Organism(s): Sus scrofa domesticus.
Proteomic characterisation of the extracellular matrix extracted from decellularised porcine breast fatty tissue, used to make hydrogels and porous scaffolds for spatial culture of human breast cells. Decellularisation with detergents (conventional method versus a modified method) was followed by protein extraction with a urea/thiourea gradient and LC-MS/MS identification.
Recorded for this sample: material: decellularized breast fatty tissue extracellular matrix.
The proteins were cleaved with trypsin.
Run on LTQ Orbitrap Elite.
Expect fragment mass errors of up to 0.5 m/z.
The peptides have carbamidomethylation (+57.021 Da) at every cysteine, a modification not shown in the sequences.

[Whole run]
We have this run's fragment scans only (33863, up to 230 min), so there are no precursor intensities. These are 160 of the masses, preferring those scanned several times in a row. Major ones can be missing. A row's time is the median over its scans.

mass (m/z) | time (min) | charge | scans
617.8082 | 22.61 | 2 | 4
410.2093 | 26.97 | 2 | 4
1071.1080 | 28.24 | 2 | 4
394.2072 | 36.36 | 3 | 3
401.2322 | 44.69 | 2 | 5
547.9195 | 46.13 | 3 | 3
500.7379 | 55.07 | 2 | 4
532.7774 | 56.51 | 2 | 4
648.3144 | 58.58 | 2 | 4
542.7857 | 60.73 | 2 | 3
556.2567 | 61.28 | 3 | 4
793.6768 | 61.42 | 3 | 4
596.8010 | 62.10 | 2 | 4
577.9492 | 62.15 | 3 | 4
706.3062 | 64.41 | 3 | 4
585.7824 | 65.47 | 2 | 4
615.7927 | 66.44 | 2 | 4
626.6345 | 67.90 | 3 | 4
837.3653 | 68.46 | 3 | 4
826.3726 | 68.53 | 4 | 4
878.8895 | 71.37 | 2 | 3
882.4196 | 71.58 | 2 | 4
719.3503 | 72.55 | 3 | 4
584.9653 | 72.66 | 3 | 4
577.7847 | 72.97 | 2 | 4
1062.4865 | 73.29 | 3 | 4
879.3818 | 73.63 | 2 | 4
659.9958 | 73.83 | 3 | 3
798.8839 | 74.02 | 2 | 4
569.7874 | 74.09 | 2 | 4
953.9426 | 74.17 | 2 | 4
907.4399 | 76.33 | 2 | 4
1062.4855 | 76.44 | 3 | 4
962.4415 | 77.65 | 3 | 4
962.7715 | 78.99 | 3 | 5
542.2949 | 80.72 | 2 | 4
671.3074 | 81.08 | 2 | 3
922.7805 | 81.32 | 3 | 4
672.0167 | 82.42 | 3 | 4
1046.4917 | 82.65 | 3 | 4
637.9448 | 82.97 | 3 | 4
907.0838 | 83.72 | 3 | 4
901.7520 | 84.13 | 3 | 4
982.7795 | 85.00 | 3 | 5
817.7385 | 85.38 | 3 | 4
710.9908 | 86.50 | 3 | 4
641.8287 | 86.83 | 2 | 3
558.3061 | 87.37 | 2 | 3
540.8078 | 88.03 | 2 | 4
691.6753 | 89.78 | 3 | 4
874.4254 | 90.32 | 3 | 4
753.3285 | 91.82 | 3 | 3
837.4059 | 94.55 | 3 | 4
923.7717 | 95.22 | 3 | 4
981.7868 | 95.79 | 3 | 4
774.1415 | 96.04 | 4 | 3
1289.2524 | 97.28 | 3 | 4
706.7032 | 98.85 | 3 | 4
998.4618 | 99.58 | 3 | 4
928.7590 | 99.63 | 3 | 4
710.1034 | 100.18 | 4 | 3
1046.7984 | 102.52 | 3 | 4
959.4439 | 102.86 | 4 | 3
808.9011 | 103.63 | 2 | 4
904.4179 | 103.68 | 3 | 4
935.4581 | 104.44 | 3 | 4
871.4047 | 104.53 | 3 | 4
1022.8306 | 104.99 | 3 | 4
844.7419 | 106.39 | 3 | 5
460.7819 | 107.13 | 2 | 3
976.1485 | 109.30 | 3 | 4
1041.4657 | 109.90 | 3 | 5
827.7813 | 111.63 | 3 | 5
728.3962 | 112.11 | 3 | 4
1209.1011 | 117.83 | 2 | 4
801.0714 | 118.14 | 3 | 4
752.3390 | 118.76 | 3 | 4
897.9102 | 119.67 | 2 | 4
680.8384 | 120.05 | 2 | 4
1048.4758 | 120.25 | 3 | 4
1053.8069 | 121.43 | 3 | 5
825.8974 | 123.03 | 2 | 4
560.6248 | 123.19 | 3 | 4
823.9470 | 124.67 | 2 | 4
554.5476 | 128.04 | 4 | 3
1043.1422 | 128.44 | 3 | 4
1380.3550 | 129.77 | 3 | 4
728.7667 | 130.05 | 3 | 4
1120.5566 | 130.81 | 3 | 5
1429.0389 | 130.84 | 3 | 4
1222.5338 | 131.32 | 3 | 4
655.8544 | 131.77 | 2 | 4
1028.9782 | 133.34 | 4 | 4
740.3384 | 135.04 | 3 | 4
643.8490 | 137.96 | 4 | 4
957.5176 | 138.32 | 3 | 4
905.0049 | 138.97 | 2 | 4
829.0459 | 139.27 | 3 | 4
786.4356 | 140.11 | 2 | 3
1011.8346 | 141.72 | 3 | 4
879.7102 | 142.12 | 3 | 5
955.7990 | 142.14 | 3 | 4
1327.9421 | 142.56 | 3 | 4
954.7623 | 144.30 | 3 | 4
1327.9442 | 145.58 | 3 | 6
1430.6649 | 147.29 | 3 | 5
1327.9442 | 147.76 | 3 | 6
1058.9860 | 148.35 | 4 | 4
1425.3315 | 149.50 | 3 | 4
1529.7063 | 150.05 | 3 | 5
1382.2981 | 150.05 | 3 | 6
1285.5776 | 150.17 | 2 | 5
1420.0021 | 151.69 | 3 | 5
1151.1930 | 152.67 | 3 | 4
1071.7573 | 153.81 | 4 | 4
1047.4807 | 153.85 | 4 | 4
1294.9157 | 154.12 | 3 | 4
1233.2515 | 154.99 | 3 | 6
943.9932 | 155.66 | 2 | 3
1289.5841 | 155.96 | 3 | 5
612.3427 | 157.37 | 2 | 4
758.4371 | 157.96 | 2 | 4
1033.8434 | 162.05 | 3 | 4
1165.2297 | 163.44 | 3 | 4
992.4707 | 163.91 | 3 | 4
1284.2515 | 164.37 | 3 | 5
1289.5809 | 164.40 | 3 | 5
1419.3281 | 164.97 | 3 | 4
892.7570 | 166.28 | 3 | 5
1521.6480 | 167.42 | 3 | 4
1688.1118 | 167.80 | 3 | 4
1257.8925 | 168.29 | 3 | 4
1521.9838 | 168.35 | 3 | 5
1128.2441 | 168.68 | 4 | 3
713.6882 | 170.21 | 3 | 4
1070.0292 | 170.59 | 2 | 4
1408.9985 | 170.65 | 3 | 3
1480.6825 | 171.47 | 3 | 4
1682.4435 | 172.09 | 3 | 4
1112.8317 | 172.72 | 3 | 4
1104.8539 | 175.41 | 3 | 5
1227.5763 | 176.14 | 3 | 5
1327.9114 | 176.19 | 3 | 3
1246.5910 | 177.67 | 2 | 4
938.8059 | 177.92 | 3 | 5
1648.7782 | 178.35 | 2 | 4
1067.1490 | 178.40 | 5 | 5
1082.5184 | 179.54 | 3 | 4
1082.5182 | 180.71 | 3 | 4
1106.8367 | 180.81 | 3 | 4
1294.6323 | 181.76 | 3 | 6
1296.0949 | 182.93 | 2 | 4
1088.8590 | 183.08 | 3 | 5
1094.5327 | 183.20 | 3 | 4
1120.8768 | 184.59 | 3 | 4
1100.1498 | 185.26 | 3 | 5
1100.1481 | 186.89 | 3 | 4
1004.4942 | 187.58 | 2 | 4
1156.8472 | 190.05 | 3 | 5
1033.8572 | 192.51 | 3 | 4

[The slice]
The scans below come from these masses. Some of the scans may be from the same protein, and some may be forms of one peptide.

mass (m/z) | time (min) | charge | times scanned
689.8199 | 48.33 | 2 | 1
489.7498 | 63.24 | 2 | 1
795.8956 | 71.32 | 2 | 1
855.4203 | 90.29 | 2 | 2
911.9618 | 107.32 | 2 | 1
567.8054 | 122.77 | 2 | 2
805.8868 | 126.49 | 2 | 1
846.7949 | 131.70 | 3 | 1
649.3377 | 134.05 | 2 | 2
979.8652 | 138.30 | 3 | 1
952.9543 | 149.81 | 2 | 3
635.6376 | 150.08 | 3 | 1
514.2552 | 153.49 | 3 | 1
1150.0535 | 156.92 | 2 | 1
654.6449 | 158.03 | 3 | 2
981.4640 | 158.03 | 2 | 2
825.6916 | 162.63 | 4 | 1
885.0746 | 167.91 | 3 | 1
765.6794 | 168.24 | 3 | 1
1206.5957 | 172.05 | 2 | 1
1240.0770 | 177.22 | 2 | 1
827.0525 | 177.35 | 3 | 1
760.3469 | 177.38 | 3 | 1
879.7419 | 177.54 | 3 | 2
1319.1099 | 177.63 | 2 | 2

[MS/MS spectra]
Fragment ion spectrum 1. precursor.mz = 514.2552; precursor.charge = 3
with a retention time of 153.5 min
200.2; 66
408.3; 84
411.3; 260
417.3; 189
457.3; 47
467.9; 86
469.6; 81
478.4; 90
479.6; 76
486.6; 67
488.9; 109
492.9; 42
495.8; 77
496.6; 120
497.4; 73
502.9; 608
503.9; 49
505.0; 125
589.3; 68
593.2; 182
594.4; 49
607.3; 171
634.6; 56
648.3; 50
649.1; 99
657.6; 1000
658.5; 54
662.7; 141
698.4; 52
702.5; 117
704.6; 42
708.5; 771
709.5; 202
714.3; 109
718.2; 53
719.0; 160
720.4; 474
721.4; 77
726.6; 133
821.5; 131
Fragment assignments:
  478.4 y4
  708.5 y6 +DD
  821.5 y7 +L
  411.3 y7(2+)
  467.9 y8(2+) +L
  607.3 b5
  720.4 b6 +L
  417.3 b7(2+) +L
  589.3 b5-H2O
  408.3 b7-H2O(2+)
  709.5 y6 iso1
  721.4 b6 iso1
Best candidate: ENYAELLDDAFLK
Match confidence: 99%
Alternatives: n/a
Source protein: Collagen alpha-1(VI) chain (LOC100623720, A0A8D1S3E5)

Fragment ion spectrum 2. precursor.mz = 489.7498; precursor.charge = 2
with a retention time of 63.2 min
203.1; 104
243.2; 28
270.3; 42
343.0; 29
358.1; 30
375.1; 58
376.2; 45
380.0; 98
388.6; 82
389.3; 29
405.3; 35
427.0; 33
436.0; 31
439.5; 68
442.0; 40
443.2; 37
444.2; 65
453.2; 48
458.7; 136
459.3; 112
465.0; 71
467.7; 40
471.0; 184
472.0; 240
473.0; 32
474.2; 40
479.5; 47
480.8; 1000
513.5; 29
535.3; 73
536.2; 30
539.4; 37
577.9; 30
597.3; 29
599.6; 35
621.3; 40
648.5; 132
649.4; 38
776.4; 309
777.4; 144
Fragment assignments:
  375.1 y3 +IDK
  535.3 y4 +C
  648.5 y5 +I
  776.4 y6 +Q
  388.6 y6(2+)
  203.1 b2 +TT
  444.2 b4 +QI
  358.1 y3-NH3
  480.8 parent-H2O(2+)
  536.2 y4 iso1
  649.4 y5 iso1
  777.4 y6 iso1
Best candidate: TTQICIDK
Match confidence: 99%
Alternatives: n/a
Source protein: Collagen alpha-1(VI) chain (LOC100623720, A0A8D1S3E5)

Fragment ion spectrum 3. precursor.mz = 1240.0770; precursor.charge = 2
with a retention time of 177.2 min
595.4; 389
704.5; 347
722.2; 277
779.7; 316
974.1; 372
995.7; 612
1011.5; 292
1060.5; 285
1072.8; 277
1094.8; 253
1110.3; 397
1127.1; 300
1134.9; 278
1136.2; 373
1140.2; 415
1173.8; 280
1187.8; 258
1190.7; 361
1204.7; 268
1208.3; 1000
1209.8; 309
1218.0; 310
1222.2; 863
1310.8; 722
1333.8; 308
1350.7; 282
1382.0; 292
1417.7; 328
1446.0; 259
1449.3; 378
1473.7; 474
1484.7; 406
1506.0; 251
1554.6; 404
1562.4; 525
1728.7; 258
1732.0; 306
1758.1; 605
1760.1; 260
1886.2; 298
Fragment assignments:
  595.4 y5
  779.7 y7 +AL
  995.7 y9 +TD
  1094.8 y10 +V
  1209.8 y11 +D
  1310.8 y12 +T
  1382.0 y13 +A
  1758.1 y16 +FND
  1140.2 y21(2+)
  1484.7 b14
  704.5 b7-H2O
Best candidate: TVDAMGFFNDATDVTDALGYVTR
Match confidence: 90%
Alternatives: n/a
Source protein: Collagen alpha-1(VI) chain (LOC100623720, A0A8D1S3E5)

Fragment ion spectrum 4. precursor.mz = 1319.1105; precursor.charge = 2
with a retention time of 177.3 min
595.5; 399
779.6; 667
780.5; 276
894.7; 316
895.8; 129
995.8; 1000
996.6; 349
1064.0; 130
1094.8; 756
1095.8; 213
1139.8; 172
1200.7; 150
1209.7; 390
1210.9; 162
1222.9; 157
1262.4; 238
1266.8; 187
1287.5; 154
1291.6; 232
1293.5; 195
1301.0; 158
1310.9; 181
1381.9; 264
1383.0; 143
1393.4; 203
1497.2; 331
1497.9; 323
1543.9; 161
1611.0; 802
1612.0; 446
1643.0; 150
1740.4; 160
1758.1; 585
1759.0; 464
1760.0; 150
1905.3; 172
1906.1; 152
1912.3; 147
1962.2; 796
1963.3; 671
Compared with scan 3, this peptide measures about 158.07 Da heavier. Shared peaks include scan 3's y5, y7, y9, y10, y11, y12, y13 and y16. Shifted by that mass: scan 3's b14 to 1643.0 (b16 here).
Fragment assignments:
  595.5 y5
  779.6 y7 +AL
  894.7 y8 +D
  995.8 y9 +T
  1094.8 y10 +V
  1209.7 y11 +D
  1310.9 y12 +T
  1381.9 y13 +A
  1611.0 y15 +ND
  1758.1 y16 +F
  1905.3 y17 +F
  1962.2 y18 +G
  1543.9 b15
  1643.0 b16 +V
  780.5 y7 iso1
  895.8 y8 iso1
  996.6 y9 iso1
  1095.8 y10 iso1
  1383.0 y13 iso1
  1612.0 y15 iso1
  1759.0 y16 iso1
  1906.1 y17 iso1
  1963.3 y18 iso1
Best candidate: ASTVDAMGFFNDATDVTDALGYVTR
Match confidence: 99%
Alternatives: n/a
Source protein: Collagen alpha-1(VI) chain (LOC100623720, A0A8D1S3E5)

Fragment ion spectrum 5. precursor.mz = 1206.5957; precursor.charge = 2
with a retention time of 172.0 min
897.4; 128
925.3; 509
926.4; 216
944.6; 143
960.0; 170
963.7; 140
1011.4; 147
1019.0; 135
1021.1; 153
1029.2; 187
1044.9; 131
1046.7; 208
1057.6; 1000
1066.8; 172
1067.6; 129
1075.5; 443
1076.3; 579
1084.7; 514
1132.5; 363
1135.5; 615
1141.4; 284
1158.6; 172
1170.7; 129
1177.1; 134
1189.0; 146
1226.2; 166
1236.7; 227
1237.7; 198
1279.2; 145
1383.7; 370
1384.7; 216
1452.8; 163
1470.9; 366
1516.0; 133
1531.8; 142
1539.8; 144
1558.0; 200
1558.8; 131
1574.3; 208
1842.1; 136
Fragment assignments:
  925.3 b7
  1135.5 b9 +PI
  1236.7 b10 +T
  1383.7 b11 +F
  1470.9 b12 +S
  1558.0 b13 +S
  1084.7 b19(2+)
  1141.4 b20(2+) +L
  1452.8 b12-H2O
  1539.8 b13-H2O
  897.4 a7
  926.4 b7 iso1
  1237.7 b10 iso1
  1384.7 b11 iso1
  1558.8 b13 iso1
Best candidate: KCPDYTCPITFSSPADITILL
Match confidence: 90%
Alternatives: n/a
Source protein: Collagen alpha-1(VI) chain (LOC100623720, A0A8D1S3E5)

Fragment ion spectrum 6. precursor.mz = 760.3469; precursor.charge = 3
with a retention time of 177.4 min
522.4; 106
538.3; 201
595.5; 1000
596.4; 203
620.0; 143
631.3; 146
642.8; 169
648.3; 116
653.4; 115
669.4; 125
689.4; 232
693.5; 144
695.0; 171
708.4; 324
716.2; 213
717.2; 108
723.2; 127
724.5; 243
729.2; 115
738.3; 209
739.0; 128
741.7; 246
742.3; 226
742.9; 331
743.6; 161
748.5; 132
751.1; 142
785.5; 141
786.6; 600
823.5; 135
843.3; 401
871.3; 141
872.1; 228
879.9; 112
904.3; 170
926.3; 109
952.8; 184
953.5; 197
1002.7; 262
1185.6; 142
Fragment assignments:
  538.3 y4
  595.5 y5 +G
  708.4 y6 +L
  522.4 b5
  669.4 b6 +F
  1185.6 b11
  642.8 b12(2+) +V
  693.5 b13(2+) +T
  751.1 b14(2+) +D
  786.6 b15(2+) +A
  843.3 b16(2+) +L
  1002.7 b19(2+) +GYV
  596.4 y5 iso1
Best candidate: DAMGFFNDATDVTDALGYVTR
Match confidence: 90%
Alternatives: n/a
Source protein: Collagen alpha-1(VI) chain (LOC100623720, A0A8D1S3E5)

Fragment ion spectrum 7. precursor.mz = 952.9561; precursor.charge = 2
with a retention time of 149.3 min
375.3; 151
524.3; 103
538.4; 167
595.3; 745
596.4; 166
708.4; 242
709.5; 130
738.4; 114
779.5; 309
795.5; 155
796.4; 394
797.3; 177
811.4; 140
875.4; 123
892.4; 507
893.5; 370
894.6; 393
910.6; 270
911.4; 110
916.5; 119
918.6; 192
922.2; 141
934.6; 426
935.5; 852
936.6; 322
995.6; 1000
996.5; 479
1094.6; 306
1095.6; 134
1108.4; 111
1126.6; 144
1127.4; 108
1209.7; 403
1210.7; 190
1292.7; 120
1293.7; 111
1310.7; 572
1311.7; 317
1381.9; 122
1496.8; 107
Compared with scan 6, the neutral mass is about 374.12 Da lighter. Shared peaks include that scan's y4 and y6. Moved by the same mass: scan 6's b11 to 811.4 (b7 here).
Fragment assignments:
  375.3 y3 +VTR
  538.4 y4 +Y
  708.4 y6 +LG
  779.5 y7 +A
  894.6 y8 +D
  995.6 y9 +T
  1094.6 y10 +V
  1209.7 y11 +D
  1310.7 y12 +T
  1381.9 y13 +A
  1496.8 y14 +D
  524.3 b4
  811.4 b7 +ATD
  910.6 b8 +V
  1126.6 b10 +TD
  892.4 b8-H2O
  1108.4 b10-H2O
  595.3 y5 or b5
  1292.7 y12-H2O or b12-H2O
  709.5 y6 iso1
  893.5 b8-H2O iso1
  911.4 b8 iso1
  996.5 y9 iso1
  1095.6 y10 iso1
  1127.4 b10 iso1
  1210.7 y11 iso1
  1311.7 y12 iso1
Best candidate: FFNDATDVTDALGYVTR
Match confidence: 99%
Alternatives: n/a
Source protein: Collagen alpha-1(VI) chain (LOC100623720, A0A8D1S3E5)

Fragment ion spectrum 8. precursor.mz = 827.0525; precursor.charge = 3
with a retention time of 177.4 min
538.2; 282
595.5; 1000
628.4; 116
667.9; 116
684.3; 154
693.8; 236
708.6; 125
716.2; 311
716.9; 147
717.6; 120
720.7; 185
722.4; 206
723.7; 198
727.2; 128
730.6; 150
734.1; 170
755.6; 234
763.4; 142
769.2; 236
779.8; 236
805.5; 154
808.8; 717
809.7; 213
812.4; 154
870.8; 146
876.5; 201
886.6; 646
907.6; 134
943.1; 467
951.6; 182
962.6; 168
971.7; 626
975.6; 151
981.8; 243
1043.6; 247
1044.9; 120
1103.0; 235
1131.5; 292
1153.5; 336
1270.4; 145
Relative to scan 6, this peptide measures about 200.12 Da heavier. The peaks in common include that scan's y4, y5 and y6. Moved by the same mass, divided by the ion's charge: scan 6's b5 to 722.4 (b7 here), b15(2+) to 886.6 (b17(2+) here), b16(2+) to 943.1 (b18(2+) here).
Fragment assignments:
  538.2 y4
  595.5 y5 +G
  708.6 y6 +L
  779.8 y7 +A
  981.8 y18(2+)
  722.4 b7
  886.6 b17(2+)
  943.1 b18(2+) +L
  971.7 b19(2+) +G
  876.5 y8-H2O
  734.1 b14-H2O(2+)
  962.6 b19-H2O(2+)
Best candidate: TVDAMGFFNDATDVTDALGYVTR
Match confidence: 90%
Alternatives: n/a
Source protein: Collagen alpha-1(VI) chain (LOC100623720, A0A8D1S3E5)

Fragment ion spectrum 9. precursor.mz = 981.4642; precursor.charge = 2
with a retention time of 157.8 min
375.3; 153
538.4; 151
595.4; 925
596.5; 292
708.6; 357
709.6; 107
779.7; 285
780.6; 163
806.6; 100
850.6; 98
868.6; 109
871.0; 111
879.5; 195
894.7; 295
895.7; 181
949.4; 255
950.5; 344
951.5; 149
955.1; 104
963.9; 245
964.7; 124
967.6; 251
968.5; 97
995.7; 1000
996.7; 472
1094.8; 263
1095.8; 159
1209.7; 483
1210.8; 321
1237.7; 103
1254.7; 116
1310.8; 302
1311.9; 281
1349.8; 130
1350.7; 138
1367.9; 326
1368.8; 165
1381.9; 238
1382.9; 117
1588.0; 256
Against scan 7, this peptide measures about 57.02 Da heavier. Shared peaks include scan 7's y6, y7, y8, y9, y10, y11, y12 and y13. Moved by the same mass: scan 7's b7 to 868.6 (b8 here), b8 to 967.6 (b9 here).
Fragment assignments:
  375.3 y3 +VTR
  538.4 y4 +Y
  595.4 y5 +G
  708.6 y6 +L
  779.7 y7 +A
  894.7 y8 +D
  995.7 y9 +T
  1094.8 y10 +V
  1209.7 y11 +D
  1310.8 y12 +T
  1381.9 y13 +A
  879.5 y16(2+) +FND
  868.6 b8
  967.6 b9 +V
  1254.7 b12 +TDA
  1367.9 b13 +L
  1588.0 b15 +GY
  850.6 b8-H2O
  950.5 b9-NH3
  1237.7 b12-NH3
  1349.8 b13-H2O
  1350.7 b13-NH3
  596.5 y5 iso1
  709.6 y6 iso1
  780.6 y7 iso1
  895.7 y8 iso1
  951.5 b9-NH3 iso1
  968.5 b9 iso1
  996.7 y9 iso1
  1095.8 y10 iso1
  1210.8 y11 iso1
  1311.9 y12 iso1
  1368.8 b13 iso1
  1382.9 y13 iso1
Best candidate: GFFNDATDVTDALGYVTR
Match confidence: 99%
Alternatives: n/a
Source protein: Collagen alpha-1(VI) chain (LOC100623720, A0A8D1S3E5)

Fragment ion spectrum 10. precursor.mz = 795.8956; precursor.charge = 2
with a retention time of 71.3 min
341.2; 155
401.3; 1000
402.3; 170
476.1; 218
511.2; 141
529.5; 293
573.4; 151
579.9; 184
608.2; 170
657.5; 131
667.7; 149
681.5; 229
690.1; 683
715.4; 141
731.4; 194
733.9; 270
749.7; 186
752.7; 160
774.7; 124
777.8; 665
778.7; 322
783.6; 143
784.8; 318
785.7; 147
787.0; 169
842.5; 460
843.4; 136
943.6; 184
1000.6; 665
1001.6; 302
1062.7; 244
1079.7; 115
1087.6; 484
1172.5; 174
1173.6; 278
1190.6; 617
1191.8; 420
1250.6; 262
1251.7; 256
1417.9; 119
Fragment assignments:
  401.3 y3 +PER
  529.5 y4 +Q
  657.5 y5 +Q
  842.5 y7 +GQ
  943.6 y8 +T
  1000.6 y9 +G
  1087.6 y10 +S
  1250.6 y11 +Y
  690.1 y12(2+) +Q
  341.2 b3 +VLQ
  749.7 b7
  1062.7 b10 +GQQ
  1190.6 b11 +Q
  511.2 y4-H2O
  573.4 b5-H2O
  731.4 b7-H2O
  1173.6 b11-NH3
  787.0 parent-H2O(2+)
  402.3 y3 iso1
  843.4 y7 iso1
  1001.6 y9 iso1
  1191.8 b11 iso1
  1251.7 y11 iso1
Best candidate: VLQYSGTGQQQPER
Match confidence: 99%
Alternatives: n/a
Source protein: Collagen alpha-1(VI) chain (LOC100623720, A0A8D1S3E5)

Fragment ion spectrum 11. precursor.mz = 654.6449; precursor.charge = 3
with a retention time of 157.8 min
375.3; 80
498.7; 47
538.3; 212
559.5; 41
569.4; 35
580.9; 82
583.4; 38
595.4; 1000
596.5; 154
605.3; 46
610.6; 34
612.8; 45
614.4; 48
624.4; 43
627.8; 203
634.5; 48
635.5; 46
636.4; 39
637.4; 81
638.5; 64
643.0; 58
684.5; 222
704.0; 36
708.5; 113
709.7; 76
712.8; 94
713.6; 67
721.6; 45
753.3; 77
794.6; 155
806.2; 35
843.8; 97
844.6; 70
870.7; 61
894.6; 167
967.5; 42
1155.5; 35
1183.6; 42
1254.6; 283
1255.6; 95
The same neutral mass as scan 9, in a different charge state and at about the same time. Recurring here: scan 9's b9, b12, y3, y4, y5 and y6.
Fragment assignments:
  375.3 y3 +VTR
  538.3 y4 +Y
  595.4 y5 +G
  708.5 y6 +L
  605.3 y11(2+)
  806.2 y15(2+)
  753.3 b7
  967.5 b9 +DV
  1183.6 b11 +TD
  1254.6 b12 +A
  627.8 b12(2+)
  684.5 b13(2+) +L
  712.8 b14(2+) +G
  794.6 b15(2+) +Y
  843.8 b16(2+) +V
  583.4 b11-H2O(2+)
  704.0 b14-H2O(2+)
  624.4 a6
  894.6 y8 or b17(2+)
  596.5 y5 iso1
  1255.6 b12 iso1
Best candidate: GFFNDATDVTDALGYVTR
Match confidence: 99%
Alternatives: n/a
Source protein: Collagen alpha-1(VI) chain (LOC100623720, A0A8D1S3E5)

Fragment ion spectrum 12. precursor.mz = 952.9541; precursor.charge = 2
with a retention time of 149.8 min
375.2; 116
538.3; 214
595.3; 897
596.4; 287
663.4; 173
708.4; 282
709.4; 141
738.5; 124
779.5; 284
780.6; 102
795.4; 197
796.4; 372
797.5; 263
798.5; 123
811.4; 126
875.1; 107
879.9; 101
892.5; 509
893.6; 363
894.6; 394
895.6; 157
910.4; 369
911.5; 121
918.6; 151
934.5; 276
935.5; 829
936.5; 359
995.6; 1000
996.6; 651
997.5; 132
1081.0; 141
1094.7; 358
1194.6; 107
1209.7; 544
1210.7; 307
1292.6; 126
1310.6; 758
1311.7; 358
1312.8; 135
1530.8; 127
Same precursor as scan 7. Shared peaks include that scan's y3, y4, y6, y7, y8, y9, y10 and y11.
Fragment assignments:
  375.2 y3 +VTR
  538.3 y4 +Y
  708.4 y6 +LG
  779.5 y7 +A
  894.6 y8 +D
  995.6 y9 +T
  1094.7 y10 +V
  1209.7 y11 +D
  811.4 b7
  910.4 b8 +V
  1530.8 b14
  892.5 b8-H2O
  1292.6 b12-H2O
  595.3 b5 or y5
  1310.6 y12 or b12
  709.4 y6 iso1
  780.6 y7 iso1
  893.6 b8-H2O iso1
  895.6 y8 iso1
  911.5 b8 iso1
  996.6 y9 iso1
  1210.7 y11 iso1
Best candidate: FFNDATDVTDALGYVTR
Match confidence: 99%
Alternatives: n/a
Source protein: Collagen alpha-1(VI) chain (LOC100623720, A0A8D1S3E5)

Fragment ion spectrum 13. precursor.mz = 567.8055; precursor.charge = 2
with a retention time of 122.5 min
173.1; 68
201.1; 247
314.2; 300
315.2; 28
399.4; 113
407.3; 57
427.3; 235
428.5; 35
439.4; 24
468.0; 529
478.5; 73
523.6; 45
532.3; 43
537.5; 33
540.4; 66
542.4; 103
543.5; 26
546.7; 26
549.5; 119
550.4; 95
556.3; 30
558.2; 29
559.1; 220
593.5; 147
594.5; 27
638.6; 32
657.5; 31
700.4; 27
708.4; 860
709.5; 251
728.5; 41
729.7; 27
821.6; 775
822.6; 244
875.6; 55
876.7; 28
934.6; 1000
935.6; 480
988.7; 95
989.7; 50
Against scan 1, the neutral mass is about 406.15 Da lighter. Shared peaks include that scan's y4, y6, y7 and y8(2+). Shifted by that mass: that scan's b5 to 201.1 (b2 here), b6 to 314.2 (b3 here).
Fragment assignments:
  407.3 y3 +FLK
  478.5 y4 +A
  593.5 y5 +D
  708.4 y6 +D
  821.6 y7 +L
  934.6 y8 +L
  468.0 y8(2+)
  201.1 b2 +AE
  314.2 b3 +L
  427.3 b4 +L
  542.4 b5 +D
  657.5 b6 +D
  728.5 b7 +A
  875.6 b8 +F
  988.7 b9 +L
  173.1 a2
  399.4 a4
  700.4 a7
  559.1 parent-H2O(2+)
  428.5 b4 iso1
  543.5 b5 iso1
  594.5 y5 iso1
  709.5 y6 iso1
  822.6 y7 iso1
  876.7 b8 iso1
  935.6 y8 iso1
  989.7 b9 iso1
Best candidate: AELLDDAFLK
Match confidence: 99%
Alternatives: n/a
Source protein: Collagen alpha-1(VI) chain (LOC100623720, A0A8D1S3E5)

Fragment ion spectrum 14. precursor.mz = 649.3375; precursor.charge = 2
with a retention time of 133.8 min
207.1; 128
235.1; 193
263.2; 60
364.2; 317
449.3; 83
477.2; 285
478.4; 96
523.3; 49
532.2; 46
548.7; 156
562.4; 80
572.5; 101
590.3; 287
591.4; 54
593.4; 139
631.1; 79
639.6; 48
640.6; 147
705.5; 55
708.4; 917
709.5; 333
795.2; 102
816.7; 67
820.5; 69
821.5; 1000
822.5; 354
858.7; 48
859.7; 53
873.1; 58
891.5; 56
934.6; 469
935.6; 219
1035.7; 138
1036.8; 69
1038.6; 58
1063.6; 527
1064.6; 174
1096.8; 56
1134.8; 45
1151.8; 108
Relative to scan 13, this peptide measures about 163.06 Da heavier. The peaks in common include that scan's y4, y5, y6, y7 and y8. Shifted by that mass: scan 13's b2 to 364.2 (b3 here), b3 to 477.2 (b4 here), b4 to 590.3 (b5 here), b5 to 705.5 (b6 here), b6 to 820.5 (b7 here).
Fragment assignments:
  478.4 y4
  593.4 y5 +D
  708.4 y6 +D
  821.5 y7 +L
  934.6 y8 +L
  1063.6 y9 +E
  532.2 y9(2+)
  1134.8 y10 +A
  235.1 b2 +YA
  364.2 b3 +E
  477.2 b4 +L
  590.3 b5 +L
  705.5 b6 +D
  820.5 b7 +D
  891.5 b8 +A
  1038.6 b9 +F
  1151.8 b10 +L
  523.3 y9-H2O(2+)
  207.1 a2
  449.3 a4
  562.4 a5
  640.6 parent-H2O(2+)
  591.4 b5 iso1
  709.5 y6 iso1
  822.5 y7 iso1
  935.6 y8 iso1
  1064.6 y9 iso1
Best candidate: YAELLDDAFLK
Match confidence: 99%
Alternatives: n/a
Source protein: Collagen alpha-1(VI) chain (LOC100623720, A0A8D1S3E5)

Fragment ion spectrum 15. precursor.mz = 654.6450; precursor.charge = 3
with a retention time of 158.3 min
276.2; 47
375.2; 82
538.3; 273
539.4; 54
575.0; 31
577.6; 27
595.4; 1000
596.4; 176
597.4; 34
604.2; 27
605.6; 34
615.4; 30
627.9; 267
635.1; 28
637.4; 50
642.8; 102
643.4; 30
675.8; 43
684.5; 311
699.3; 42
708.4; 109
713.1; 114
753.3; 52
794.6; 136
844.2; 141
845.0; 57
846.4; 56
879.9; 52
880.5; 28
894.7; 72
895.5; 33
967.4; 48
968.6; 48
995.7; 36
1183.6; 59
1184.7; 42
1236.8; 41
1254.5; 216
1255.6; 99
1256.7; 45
Same precursor as scan 11. Recurring here: scan 11's b14(2+), b15(2+), b16(2+), y3, y4, y5, y6 and y11(2+).
Fragment assignments:
  276.2 y2 +TR
  375.2 y3 +V
  538.3 y4 +Y
  595.4 y5 +G
  708.4 y6 +L
  995.7 y9 +TDA
  605.6 y11(2+) +DV
  753.3 b7
  967.4 b9 +DV
  1183.6 b11 +TD
  1254.5 b12 +A
  627.9 b12(2+)
  684.5 b13(2+) +L
  713.1 b14(2+) +G
  794.6 b15(2+) +Y
  844.2 b16(2+) +V
  539.4 y4 iso1
  596.4 y5 iso1
  1184.7 b11 iso1
  1255.6 b12 iso1
Best candidate: GFFNDATDVTDALGYVTR
Match confidence: 99%
Alternatives: n/a
Source protein: Collagen alpha-1(VI) chain (LOC100623720, A0A8D1S3E5)

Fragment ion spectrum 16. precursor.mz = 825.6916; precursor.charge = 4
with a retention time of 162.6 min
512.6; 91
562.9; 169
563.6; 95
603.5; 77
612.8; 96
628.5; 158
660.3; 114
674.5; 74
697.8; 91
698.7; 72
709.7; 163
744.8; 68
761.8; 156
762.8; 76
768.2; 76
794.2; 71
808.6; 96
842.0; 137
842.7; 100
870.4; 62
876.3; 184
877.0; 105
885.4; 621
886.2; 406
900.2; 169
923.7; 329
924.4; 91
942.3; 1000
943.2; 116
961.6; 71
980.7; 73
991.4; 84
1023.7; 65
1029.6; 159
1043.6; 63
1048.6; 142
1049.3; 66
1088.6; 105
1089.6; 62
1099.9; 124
Fragment assignments:
  1023.7 y10
  512.6 y10(2+)
  562.9 y11(2+) +T
  842.0 y16(2+)
  885.4 y17(2+) +S
  942.3 y18(2+) +I
  628.5 y18(3+)
  991.4 y19(2+) +V
  1048.6 y20(2+) +N
  900.2 y26(3+)
  923.7 y27(3+) +A
  674.5 b7
  1088.6 b21(2+)
Best candidate: DVFGLAASSDQLNVISCQ[Deamidated]GLVTPGRPGISLVK
Match confidence: 60%
Alternatives: DVFGLAASSDQLNVISCQGLVTPGRPGISLVK selected as M+1 15%
The 1 Da shift has two readings: isotope or deamidation.
Source protein: Collagen alpha-1(VI) chain (LOC100623720, A0A8D1S3E5), if the peptide is right

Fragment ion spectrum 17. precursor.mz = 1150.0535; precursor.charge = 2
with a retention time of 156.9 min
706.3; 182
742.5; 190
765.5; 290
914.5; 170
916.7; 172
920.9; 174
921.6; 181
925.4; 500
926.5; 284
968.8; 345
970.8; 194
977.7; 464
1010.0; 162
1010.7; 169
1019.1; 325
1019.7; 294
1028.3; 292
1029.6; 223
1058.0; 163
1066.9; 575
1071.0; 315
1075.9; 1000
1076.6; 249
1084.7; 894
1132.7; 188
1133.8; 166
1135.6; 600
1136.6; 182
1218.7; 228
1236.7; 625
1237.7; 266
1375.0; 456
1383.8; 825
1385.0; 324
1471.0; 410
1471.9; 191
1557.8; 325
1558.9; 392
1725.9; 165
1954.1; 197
Relative to scan 5, this peptide measures about 113.08 Da lighter. Recurring here: scan 5's b7, b9, b10, b11, b12, b13 and b19(2+).
Fragment assignments:
  742.5 y7
  916.7 y9 +SS
  1375.0 y13
  765.5 b6
  925.4 b7 +C
  1135.6 b9 +PI
  1236.7 b10 +T
  1383.8 b11 +F
  1471.0 b12 +S
  1557.8 b13 +S
  1725.9 b15 +PA
  1954.1 b17 +DI
  977.7 b17(2+)
  1028.3 b18(2+) +T
  1084.7 b19(2+) +I
  1218.7 b10-H2O
  926.5 b7 iso1
  1136.6 b9 iso1
  1237.7 b10 iso1
  1385.0 b11 iso1
  1471.9 b12 iso1
  1558.9 b13 iso1
Best candidate: KCPDYTCPITFSSPADITIL
Match confidence: 99%
Alternatives: n/a
Source protein: Collagen alpha-1(VI) chain (LOC100623720, A0A8D1S3E5)

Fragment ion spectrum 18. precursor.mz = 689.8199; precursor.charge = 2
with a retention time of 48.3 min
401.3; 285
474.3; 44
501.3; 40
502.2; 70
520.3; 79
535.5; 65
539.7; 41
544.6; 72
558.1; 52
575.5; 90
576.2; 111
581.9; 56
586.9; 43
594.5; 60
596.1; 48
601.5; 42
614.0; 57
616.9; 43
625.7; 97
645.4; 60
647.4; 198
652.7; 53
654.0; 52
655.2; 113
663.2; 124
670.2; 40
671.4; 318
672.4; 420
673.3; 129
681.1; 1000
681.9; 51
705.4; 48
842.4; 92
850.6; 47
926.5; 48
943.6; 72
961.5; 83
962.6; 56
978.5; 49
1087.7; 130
Against scan 10, this peptide measures about 212.15 Da lighter. The peaks in common include scan 10's y3, y7, y8 and y10. Moved by the same mass: scan 10's b11 to 978.5 (b9 here).
Fragment assignments:
  401.3 y3 +PER
  842.4 y7
  943.6 y8 +T
  1087.7 y10 +SG
  625.7 y11(2+) +Y
  978.5 b9
  926.5 y8-NH3
  520.3 b5-NH3
  576.2 b6-H2O
  705.4 b7-NH3
  961.5 b9-NH3
  681.1 parent-H2O(2+)
  962.6 b9-NH3 iso1
Best candidate: QYSGTGQQQPER
Match confidence: 99%
Alternatives: n/a
Source protein: Collagen alpha-1(VI) chain (LOC100623720, A0A8D1S3E5)

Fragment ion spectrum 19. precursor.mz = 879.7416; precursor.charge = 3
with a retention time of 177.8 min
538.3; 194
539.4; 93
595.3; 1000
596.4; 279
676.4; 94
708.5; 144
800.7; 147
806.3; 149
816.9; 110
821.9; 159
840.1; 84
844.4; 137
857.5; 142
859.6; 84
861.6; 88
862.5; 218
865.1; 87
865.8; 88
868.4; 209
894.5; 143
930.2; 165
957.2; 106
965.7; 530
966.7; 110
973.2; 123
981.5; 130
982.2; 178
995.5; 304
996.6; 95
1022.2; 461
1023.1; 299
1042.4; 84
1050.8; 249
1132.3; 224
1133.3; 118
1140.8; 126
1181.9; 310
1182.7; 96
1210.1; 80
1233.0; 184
The same neutral mass as scan 4, at another charge and at about the same time. Shared peaks include that scan's y5, y8 and y9.
Fragment assignments:
  538.3 y4
  595.3 y5 +G
  708.5 y6 +L
  894.5 y8 +DA
  995.5 y9 +T
  981.5 y18(2+)
  676.4 b7
  821.9 b16(2+)
  930.2 b18(2+) +TD
  965.7 b19(2+) +A
  1022.2 b20(2+) +L
  1050.8 b21(2+) +G
  1132.3 b22(2+) +Y
  1181.9 b23(2+) +V
  539.4 y4 iso1
  596.4 y5 iso1
  996.6 y9 iso1
Best candidate: ASTVDAMGFFNDATDVTDALGYVTR
Match confidence: 90%
Alternatives: n/a
Source protein: Collagen alpha-1(VI) chain (LOC100623720, A0A8D1S3E5)

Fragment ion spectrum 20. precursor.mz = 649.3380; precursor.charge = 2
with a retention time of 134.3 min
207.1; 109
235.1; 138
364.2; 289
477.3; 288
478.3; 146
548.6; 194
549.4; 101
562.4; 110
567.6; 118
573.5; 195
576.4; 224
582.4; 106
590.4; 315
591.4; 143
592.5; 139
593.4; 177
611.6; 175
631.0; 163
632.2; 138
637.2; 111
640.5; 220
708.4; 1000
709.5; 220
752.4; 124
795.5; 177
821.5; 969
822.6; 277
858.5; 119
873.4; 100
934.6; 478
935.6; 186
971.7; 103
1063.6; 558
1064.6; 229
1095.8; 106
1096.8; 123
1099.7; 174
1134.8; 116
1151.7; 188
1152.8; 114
The same precursor as scan 14. The peaks in common include that scan's b10, y4, y5, y6, y7, y8, y9 and y10.
Fragment assignments:
  478.3 y4
  593.4 y5 +D
  708.4 y6 +D
  821.5 y7 +L
  934.6 y8 +L
  1063.6 y9 +E
  1134.8 y10 +A
  235.1 b2 +YA
  364.2 b3 +E
  477.3 b4 +L
  590.4 b5 +L
  1151.7 b10
  576.4 y5-NH3
  873.4 b8-H2O
  207.1 a2
  562.4 a5
  640.5 parent-H2O(2+)
  591.4 b5 iso1
  709.5 y6 iso1
  822.6 y7 iso1
  935.6 y8 iso1
  1064.6 y9 iso1
  1152.8 b10 iso1
Best candidate: YAELLDDAFLK
Match confidence: 99%
Alternatives: n/a
Source protein: Collagen alpha-1(VI) chain (LOC100623720, A0A8D1S3E5)

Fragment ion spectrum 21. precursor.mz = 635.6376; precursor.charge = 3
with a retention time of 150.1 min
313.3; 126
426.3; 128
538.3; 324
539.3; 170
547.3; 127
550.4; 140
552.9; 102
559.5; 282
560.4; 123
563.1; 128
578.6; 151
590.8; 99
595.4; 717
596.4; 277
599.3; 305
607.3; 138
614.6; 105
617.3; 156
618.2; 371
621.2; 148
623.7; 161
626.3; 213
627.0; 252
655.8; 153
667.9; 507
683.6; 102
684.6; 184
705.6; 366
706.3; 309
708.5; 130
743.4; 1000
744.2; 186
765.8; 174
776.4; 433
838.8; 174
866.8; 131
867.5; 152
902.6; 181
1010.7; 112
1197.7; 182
Against scan 11, this peptide measures about 57.02 Da lighter. Shared peaks include that scan's y4 and y6. Moved by the same mass, divided by the ion's charge: scan 11's b12 to 1197.7 (b11 here), b12(2+) to 599.3 (b11(2+) here), b14(2+) to 684.6 (b13(2+) here), b15(2+) to 765.8 (b14(2+) here).
Fragment assignments:
  538.3 y4
  708.5 y6 +LG
  1197.7 b11
  599.3 b11(2+)
  684.6 b13(2+) +LG
  765.8 b14(2+) +Y
  595.4 y5 or b5
  655.8 b12(2+) or y12(2+)
Best candidate: FFNDATDVTDALGYVTR
Match confidence: 60%
Alternatives: n/a
Source protein: Collagen alpha-1(VI) chain (LOC100623720, A0A8D1S3E5), if the peptide is right

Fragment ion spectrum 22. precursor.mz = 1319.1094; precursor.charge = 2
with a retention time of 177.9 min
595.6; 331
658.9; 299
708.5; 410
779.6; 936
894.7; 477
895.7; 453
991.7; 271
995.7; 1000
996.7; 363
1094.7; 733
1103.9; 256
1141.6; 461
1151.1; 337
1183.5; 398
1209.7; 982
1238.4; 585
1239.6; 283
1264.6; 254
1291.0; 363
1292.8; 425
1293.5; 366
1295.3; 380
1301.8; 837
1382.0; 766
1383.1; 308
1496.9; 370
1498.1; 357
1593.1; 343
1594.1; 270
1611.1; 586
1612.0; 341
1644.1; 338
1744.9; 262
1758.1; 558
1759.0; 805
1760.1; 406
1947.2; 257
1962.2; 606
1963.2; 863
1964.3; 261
Same neutral mass as scan 19, at another charge and at about the same time. The peaks in common include scan 19's y5, y6, y8 and y9.
Fragment assignments:
  595.6 y5
  708.5 y6 +L
  779.6 y7 +A
  894.7 y8 +D
  995.7 y9 +T
  1094.7 y10 +V
  1209.7 y11 +D
  1382.0 y13 +AT
  1496.9 y14 +D
  1611.1 y15 +N
  1758.1 y16 +F
  1962.2 y18 +GF
  1141.6 b11
  996.7 y9 iso1
  1383.1 y13 iso1
  1612.0 y15 iso1
  1963.2 y18 iso1
Best candidate: ASTVDAMGFFNDATDVTDALGYVTR
Match confidence: 99%
Alternatives: n/a
Source protein: Collagen alpha-1(VI) chain (LOC100623720, A0A8D1S3E5)

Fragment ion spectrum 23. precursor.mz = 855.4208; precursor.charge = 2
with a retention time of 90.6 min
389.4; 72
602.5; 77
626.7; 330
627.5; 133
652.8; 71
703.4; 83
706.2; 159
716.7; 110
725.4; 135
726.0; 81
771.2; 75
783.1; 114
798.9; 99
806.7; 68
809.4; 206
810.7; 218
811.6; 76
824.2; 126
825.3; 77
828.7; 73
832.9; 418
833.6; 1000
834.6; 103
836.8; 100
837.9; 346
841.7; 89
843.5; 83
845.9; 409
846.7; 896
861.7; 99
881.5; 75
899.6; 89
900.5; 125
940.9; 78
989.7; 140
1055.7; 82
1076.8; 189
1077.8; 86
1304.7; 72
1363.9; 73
Fragment assignments:
  389.4 y3 +IEK
  602.5 y6 +AAA
  861.7 y9 +GTT
  989.7 y10 +Q
  1076.8 y11 +S
  725.4 y15(2+)
  798.9 y16(2+) +F
  843.5 y9-H2O
  716.7 y15-H2O(2+)
  1304.7 b14-NH3
  703.4 y7 or b7-H2O
  846.7 parent-H2O(2+)
  1077.8 y11 iso1
Best candidate: LFSDGNSQGTTAAAIEK
Match confidence: 99%
Alternatives: n/a
Source protein: Collagen alpha-1(VI) chain (LOC100623720, A0A8D1S3E5)

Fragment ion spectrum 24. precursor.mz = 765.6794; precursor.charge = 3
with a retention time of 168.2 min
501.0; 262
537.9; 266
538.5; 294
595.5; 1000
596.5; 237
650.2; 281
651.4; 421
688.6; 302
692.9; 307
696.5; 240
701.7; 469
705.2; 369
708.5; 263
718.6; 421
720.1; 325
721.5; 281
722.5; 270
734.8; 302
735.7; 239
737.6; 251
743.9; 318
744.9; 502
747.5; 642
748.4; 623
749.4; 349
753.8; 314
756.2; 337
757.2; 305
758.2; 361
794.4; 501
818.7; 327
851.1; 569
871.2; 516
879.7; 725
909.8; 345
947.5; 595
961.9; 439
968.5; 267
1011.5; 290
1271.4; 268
Compared with scan 6, this peptide measures about 16.00 Da heavier. Recurring here: scan 6's y5 and y6. Moved by the same mass, divided by the ion's charge: that scan's b13(2+) to 701.7, b15(2+) to 794.4, b16(2+) to 851.1.
Fragment assignments:
  595.5 y5
  708.5 y6 +L
  701.7 b13(2+)
  794.4 b15(2+) +DA
  851.1 b16(2+) +L
  879.7 y16(2+) or b17(2+)
  596.5 y5 iso1
Best candidate: DAM[Oxidation]GFFNDATDVTDALGYVTR
Match confidence: 75%
Alternatives: n/a
Source protein: Collagen alpha-1(VI) chain (LOC100623720, A0A8D1S3E5), if the peptide is right

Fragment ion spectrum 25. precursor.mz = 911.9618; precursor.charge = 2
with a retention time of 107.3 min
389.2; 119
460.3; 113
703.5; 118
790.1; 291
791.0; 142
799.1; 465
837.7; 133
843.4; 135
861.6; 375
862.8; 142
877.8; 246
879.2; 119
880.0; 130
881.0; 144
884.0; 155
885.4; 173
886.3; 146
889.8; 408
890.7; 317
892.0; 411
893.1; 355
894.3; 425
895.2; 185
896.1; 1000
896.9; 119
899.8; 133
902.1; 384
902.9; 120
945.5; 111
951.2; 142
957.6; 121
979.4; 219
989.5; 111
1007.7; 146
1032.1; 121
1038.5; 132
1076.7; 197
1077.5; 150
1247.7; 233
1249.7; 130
Against scan 23, this peptide measures about 113.08 Da heavier. Shared peaks include scan 23's y3, y9, y10, y11 and y16(2+).
Fragment assignments:
  389.2 y3 +IEK
  460.3 y4 +A
  703.5 y7 +TAA
  861.6 y9 +GT
  989.5 y10 +Q
  1076.7 y11 +S
  1247.7 y13 +GN
  799.1 y16(2+) +FSD
  945.5 b9-NH3
  862.8 y9 iso1
  1077.5 y11 iso1
Best candidate: LLFSDGNSQGTTAAAIEK
Match confidence: 90%
Alternatives: n/a
Source protein: Collagen alpha-1(VI) chain (LOC100623720, A0A8D1S3E5)

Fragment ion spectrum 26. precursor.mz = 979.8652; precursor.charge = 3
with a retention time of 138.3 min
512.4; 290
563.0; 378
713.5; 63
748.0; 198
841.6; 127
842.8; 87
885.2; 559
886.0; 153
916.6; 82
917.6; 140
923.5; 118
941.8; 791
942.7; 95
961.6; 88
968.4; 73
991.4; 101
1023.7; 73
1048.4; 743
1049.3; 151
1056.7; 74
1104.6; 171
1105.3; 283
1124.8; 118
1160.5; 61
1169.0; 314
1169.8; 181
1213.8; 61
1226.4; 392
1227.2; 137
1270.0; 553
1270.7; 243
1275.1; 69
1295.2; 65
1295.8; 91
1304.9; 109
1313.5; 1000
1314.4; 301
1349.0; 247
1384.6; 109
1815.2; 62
Fragment assignments:
  713.5 y7
  1023.7 y10 +PGR
  512.4 y10(2+)
  1124.8 y11 +T
  563.0 y11(2+)
  841.6 y16(2+)
  885.2 y17(2+) +S
  941.8 y18(2+) +I
  991.4 y19(2+) +V
  1048.4 y20(2+) +N
  1169.0 y22(2+) +QL
  1226.4 y23(2+) +D
  1270.0 y24(2+) +S
  1313.5 y25(2+) +S
  1349.0 y26(2+) +A
  1384.6 y27(2+) +A
  923.5 y27(3+)
  1056.7 b11
Best candidate: GLAASSDQLNVISCQGLVTPGRPGISLVK
Match confidence: 99%
Alternatives: n/a
Source protein: Collagen alpha-1(VI) chain (LOC100623720, A0A8D1S3E5)

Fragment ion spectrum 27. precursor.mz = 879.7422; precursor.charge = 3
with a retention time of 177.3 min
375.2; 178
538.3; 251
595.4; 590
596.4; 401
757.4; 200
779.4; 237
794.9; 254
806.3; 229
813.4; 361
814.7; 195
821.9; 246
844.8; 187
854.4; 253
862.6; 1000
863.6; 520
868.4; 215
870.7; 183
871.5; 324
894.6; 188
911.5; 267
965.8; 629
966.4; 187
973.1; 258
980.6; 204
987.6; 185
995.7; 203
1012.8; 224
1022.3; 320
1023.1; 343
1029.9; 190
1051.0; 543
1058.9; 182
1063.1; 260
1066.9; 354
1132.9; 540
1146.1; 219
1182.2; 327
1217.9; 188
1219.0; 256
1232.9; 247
The same neutral mass as scan 22, at another charge. Recurring here: scan 22's y5, y7, y8 and y9.
Fragment assignments:
  375.2 y3 +VTR
  538.3 y4 +Y
  595.4 y5 +G
  779.4 y7 +AL
  894.6 y8 +D
  995.7 y9 +T
  806.3 y15(2+)
  821.9 b16(2+)
  965.8 b19(2+) +TDA
  1022.3 b20(2+) +L
Best candidate: ASTVDAMGFFNDATDVTDALGYVTR
Match confidence: 90%
Alternatives: n/a
Source protein: Collagen alpha-1(VI) chain (LOC100623720, A0A8D1S3E5)

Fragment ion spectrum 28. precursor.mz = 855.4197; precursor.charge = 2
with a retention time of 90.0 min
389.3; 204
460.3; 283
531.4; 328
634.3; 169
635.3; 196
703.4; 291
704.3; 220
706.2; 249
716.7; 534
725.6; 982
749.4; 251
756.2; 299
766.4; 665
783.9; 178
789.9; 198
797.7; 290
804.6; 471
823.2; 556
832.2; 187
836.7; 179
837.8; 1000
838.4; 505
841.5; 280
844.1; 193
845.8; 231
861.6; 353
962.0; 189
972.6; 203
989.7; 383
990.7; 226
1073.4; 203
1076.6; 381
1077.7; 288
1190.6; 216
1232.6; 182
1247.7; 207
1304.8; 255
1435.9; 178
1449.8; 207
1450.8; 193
Same precursor as scan 23. The peaks in common include that scan's y3, y9, y10, y11 and y15(2+).
Fragment assignments:
  389.3 y3 +IEK
  460.3 y4 +A
  531.4 y5 +A
  804.6 y8 +TTA
  861.6 y9 +G
  989.7 y10 +Q
  1076.6 y11 +S
  1190.6 y12 +N
  1247.7 y13 +G
  1449.8 y15 +SD
  725.6 y15(2+)
  634.3 b6
  972.6 y10-NH3
  1232.6 b13-H2O
  1304.8 b14-NH3
  703.4 y7 or b7-H2O
  990.7 y10 iso1
  1077.7 y11 iso1
  1450.8 y15 iso1
Best candidate: LFSDGNSQGTTAAAIEK
Match confidence: 99%
Alternatives: n/a
Source protein: Collagen alpha-1(VI) chain (LOC100623720, A0A8D1S3E5)

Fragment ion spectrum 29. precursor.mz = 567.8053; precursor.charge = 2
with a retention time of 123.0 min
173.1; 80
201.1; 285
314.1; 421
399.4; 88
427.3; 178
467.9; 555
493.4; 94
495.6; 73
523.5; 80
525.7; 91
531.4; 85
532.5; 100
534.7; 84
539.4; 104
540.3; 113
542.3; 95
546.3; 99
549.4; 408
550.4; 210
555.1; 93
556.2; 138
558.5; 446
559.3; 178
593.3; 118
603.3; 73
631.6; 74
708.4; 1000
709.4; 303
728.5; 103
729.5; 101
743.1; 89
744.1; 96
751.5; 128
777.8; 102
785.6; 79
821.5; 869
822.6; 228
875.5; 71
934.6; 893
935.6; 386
Same precursor as scan 13. Recurring here: scan 13's b5, b7, b8, y5, y6, y7, y8 and y8(2+).
Fragment assignments:
  593.3 y5
  708.4 y6 +D
  821.5 y7 +L
  934.6 y8 +L
  467.9 y8(2+)
  532.5 y9(2+) +E
  201.1 b2 +AE
  314.1 b3 +L
  427.3 b4 +L
  542.3 b5 +D
  728.5 b7 +DA
  875.5 b8 +F
  173.1 a2
  399.4 a4
  558.5 parent-H2O(2+)
  709.4 y6 iso1
  822.6 y7 iso1
  935.6 y8 iso1
Best candidate: AELLDDAFLK
Match confidence: 99%
Alternatives: n/a
Source protein: Collagen alpha-1(VI) chain (LOC100623720, A0A8D1S3E5)

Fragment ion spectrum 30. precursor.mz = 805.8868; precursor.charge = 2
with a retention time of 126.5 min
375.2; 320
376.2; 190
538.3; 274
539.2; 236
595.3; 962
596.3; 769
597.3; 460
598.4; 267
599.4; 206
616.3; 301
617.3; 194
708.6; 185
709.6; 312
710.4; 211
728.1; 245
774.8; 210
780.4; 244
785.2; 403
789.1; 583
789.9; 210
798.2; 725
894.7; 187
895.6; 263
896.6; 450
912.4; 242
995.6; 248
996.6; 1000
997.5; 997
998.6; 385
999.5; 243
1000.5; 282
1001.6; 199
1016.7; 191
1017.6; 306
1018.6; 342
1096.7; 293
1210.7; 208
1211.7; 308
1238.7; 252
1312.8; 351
Relative to scan 12, the neutral mass is about 294.13 Da lighter. Recurring here: that scan's y3, y4, y8 and y9. Moved by the same mass: scan 12's b8 to 616.3 (b6 here).
Fragment assignments:
  375.2 y3 +VTR
  538.3 y4 +Y
  595.3 y5 +G
  894.7 y8 +DAL
  995.6 y9 +T
  616.3 b6
Best candidate: NDATDVTDALGYVTR
Match confidence: 90%
Alternatives: n/a
Source protein: Collagen alpha-1(VI) chain (LOC100623720, A0A8D1S3E5)

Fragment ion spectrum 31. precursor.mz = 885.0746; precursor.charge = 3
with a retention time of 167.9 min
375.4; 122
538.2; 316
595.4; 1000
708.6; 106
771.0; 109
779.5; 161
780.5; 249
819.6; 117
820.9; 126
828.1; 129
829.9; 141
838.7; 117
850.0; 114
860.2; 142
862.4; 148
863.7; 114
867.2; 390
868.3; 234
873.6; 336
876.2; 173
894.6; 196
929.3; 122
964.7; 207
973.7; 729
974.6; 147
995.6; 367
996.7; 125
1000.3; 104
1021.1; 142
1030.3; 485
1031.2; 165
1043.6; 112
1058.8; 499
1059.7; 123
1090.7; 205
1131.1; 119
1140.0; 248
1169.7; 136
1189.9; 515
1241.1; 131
Relative to scan 4, this peptide measures about 16.00 Da heavier. The peaks in common include scan 4's y5, y7, y8 and y9.
Fragment assignments:
  375.4 y3 +VTR
  538.2 y4 +Y
  595.4 y5 +G
  779.5 y7 +AL
  894.6 y8 +D
  995.6 y9 +T
  1090.7 y20(2+)
  1043.6 b10
  780.5 b15(2+)
  829.9 b16(2+) +V
  973.7 b19(2+) +TDA
  1030.3 b20(2+) +L
  1058.8 b21(2+) +G
  1140.0 b22(2+) +Y
  1189.9 b23(2+) +V
  820.9 b16-H2O(2+)
  964.7 b19-H2O(2+)
  1021.1 b20-H2O(2+)
  1131.1 b22-H2O(2+)
  996.7 y9 iso1
Best candidate: ASTVDAM[Oxidation]GFFNDATDVTDALGYVTR
Match confidence: 90%
Alternatives: n/a
Source protein: Collagen alpha-1(VI) chain (LOC100623720, A0A8D1S3E5)

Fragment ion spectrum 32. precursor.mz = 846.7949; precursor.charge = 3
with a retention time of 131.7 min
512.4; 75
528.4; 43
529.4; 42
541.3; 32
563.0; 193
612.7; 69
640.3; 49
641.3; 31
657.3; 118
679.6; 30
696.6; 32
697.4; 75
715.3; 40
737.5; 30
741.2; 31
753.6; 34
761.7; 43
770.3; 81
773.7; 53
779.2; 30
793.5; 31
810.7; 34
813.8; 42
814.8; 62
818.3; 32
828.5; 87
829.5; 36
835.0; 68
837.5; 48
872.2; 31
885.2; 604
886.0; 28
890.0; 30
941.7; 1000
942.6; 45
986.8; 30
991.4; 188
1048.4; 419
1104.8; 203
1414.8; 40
Against scan 26, the neutral mass is about 399.21 Da lighter. Recurring here: that scan's y10(2+), y11(2+), y17(2+), y18(2+), y19(2+) and y20(2+). Moved by the same mass: that scan's b11 to 657.3 (b6 here).
Fragment assignments:
  512.4 y10(2+)
  563.0 y11(2+) +T
  612.7 y12(2+) +V
  697.4 y14(2+) +GL
  761.7 y15(2+) +Q
  885.2 y17(2+) +SC
  941.7 y18(2+) +I
  991.4 y19(2+) +V
  1048.4 y20(2+) +N
  1104.8 y21(2+) +L
  657.3 b6
  770.3 b7 +I
  1414.8 b13
  640.3 b6-NH3
Best candidate: SDQLNVISCQGLVTPGRPGISLVK
Match confidence: 90%
Alternatives: n/a
Source protein: Collagen alpha-1(VI) chain (LOC100623720, A0A8D1S3E5)

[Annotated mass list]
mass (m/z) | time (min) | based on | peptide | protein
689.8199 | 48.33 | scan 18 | QYSGTGQQQPER | Collagen alpha-1(VI) chain (A0A8D1S3E5)
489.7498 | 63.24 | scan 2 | TTQICIDK | Collagen alpha-1(VI) chain (A0A8D1S3E5)
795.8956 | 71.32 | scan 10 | VLQYSGTGQQQPER | Collagen alpha-1(VI) chain (A0A8D1S3E5)
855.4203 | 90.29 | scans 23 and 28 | LFSDGNSQGTTAAAIEK | Collagen alpha-1(VI) chain (A0A8D1S3E5)
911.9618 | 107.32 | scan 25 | LLFSDGNSQGTTAAAIEK | Collagen alpha-1(VI) chain (A0A8D1S3E5)
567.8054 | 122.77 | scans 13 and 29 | AELLDDAFLK | Collagen alpha-1(VI) chain (A0A8D1S3E5)
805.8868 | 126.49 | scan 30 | NDATDVTDALGYVTR | Collagen alpha-1(VI) chain (A0A8D1S3E5)
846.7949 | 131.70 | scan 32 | SDQLNVISCQGLVTPGRPGISLVK | Collagen alpha-1(VI) chain (A0A8D1S3E5)
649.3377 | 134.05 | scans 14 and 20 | YAELLDDAFLK | Collagen alpha-1(VI) chain (A0A8D1S3E5)
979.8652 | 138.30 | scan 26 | GLAASSDQLNVISCQGLVTPGRPGISLVK | Collagen alpha-1(VI) chain (A0A8D1S3E5)
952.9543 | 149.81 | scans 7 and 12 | FFNDATDVTDALGYVTR | Collagen alpha-1(VI) chain (A0A8D1S3E5)
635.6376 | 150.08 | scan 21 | FFNDATDVTDALGYVTR (uncertain) | Collagen alpha-1(VI) chain (A0A8D1S3E5), if the peptide is right
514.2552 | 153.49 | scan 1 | ENYAELLDDAFLK | Collagen alpha-1(VI) chain (A0A8D1S3E5)
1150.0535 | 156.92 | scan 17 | KCPDYTCPITFSSPADITIL | Collagen alpha-1(VI) chain (A0A8D1S3E5)
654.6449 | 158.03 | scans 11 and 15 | GFFNDATDVTDALGYVTR | Collagen alpha-1(VI) chain (A0A8D1S3E5)
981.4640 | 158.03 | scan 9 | GFFNDATDVTDALGYVTR | Collagen alpha-1(VI) chain (A0A8D1S3E5)
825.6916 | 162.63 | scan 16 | DVFGLAASSDQLNVISCQ[Deamidated]GLVTPGRPGISLVK (uncertain) | Collagen alpha-1(VI) chain (A0A8D1S3E5), if the peptide is right
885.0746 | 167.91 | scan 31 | ASTVDAM[Oxidation]GFFNDATDVTDALGYVTR | Collagen alpha-1(VI) chain (A0A8D1S3E5)
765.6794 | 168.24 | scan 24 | DAM[Oxidation]GFFNDATDVTDALGYVTR (uncertain) | Collagen alpha-1(VI) chain (A0A8D1S3E5), if the peptide is right
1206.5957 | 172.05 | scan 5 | KCPDYTCPITFSSPADITILL | Collagen alpha-1(VI) chain (A0A8D1S3E5)
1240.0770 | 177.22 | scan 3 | TVDAMGFFNDATDVTDALGYVTR | Collagen alpha-1(VI) chain (A0A8D1S3E5)
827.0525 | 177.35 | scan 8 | TVDAMGFFNDATDVTDALGYVTR | Collagen alpha-1(VI) chain (A0A8D1S3E5)
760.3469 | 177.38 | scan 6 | DAMGFFNDATDVTDALGYVTR | Collagen alpha-1(VI) chain (A0A8D1S3E5)
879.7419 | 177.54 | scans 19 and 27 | ASTVDAMGFFNDATDVTDALGYVTR | Collagen alpha-1(VI) chain (A0A8D1S3E5)
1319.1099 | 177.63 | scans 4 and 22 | ASTVDAMGFFNDATDVTDALGYVTR | Collagen alpha-1(VI) chain (A0A8D1S3E5)

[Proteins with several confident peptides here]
- Scans 1, 2, 3, 4, 5, 6, 7, 8, 9, 10, 11, 12, 13, 14, 15, 17, 18, 19, 20, 22, 23, 25, 26, 27, 28, 29, 30, 31 and 32: 18 peptides of Collagen alpha-1(VI) chain (LOC100623720, A0A8D1S3E5). These scans cover residues 761-802, 805-833, 874-887, 900-924 and 939-956 of its 1027 residues. Scans 16, 21 and 24 may belong here too.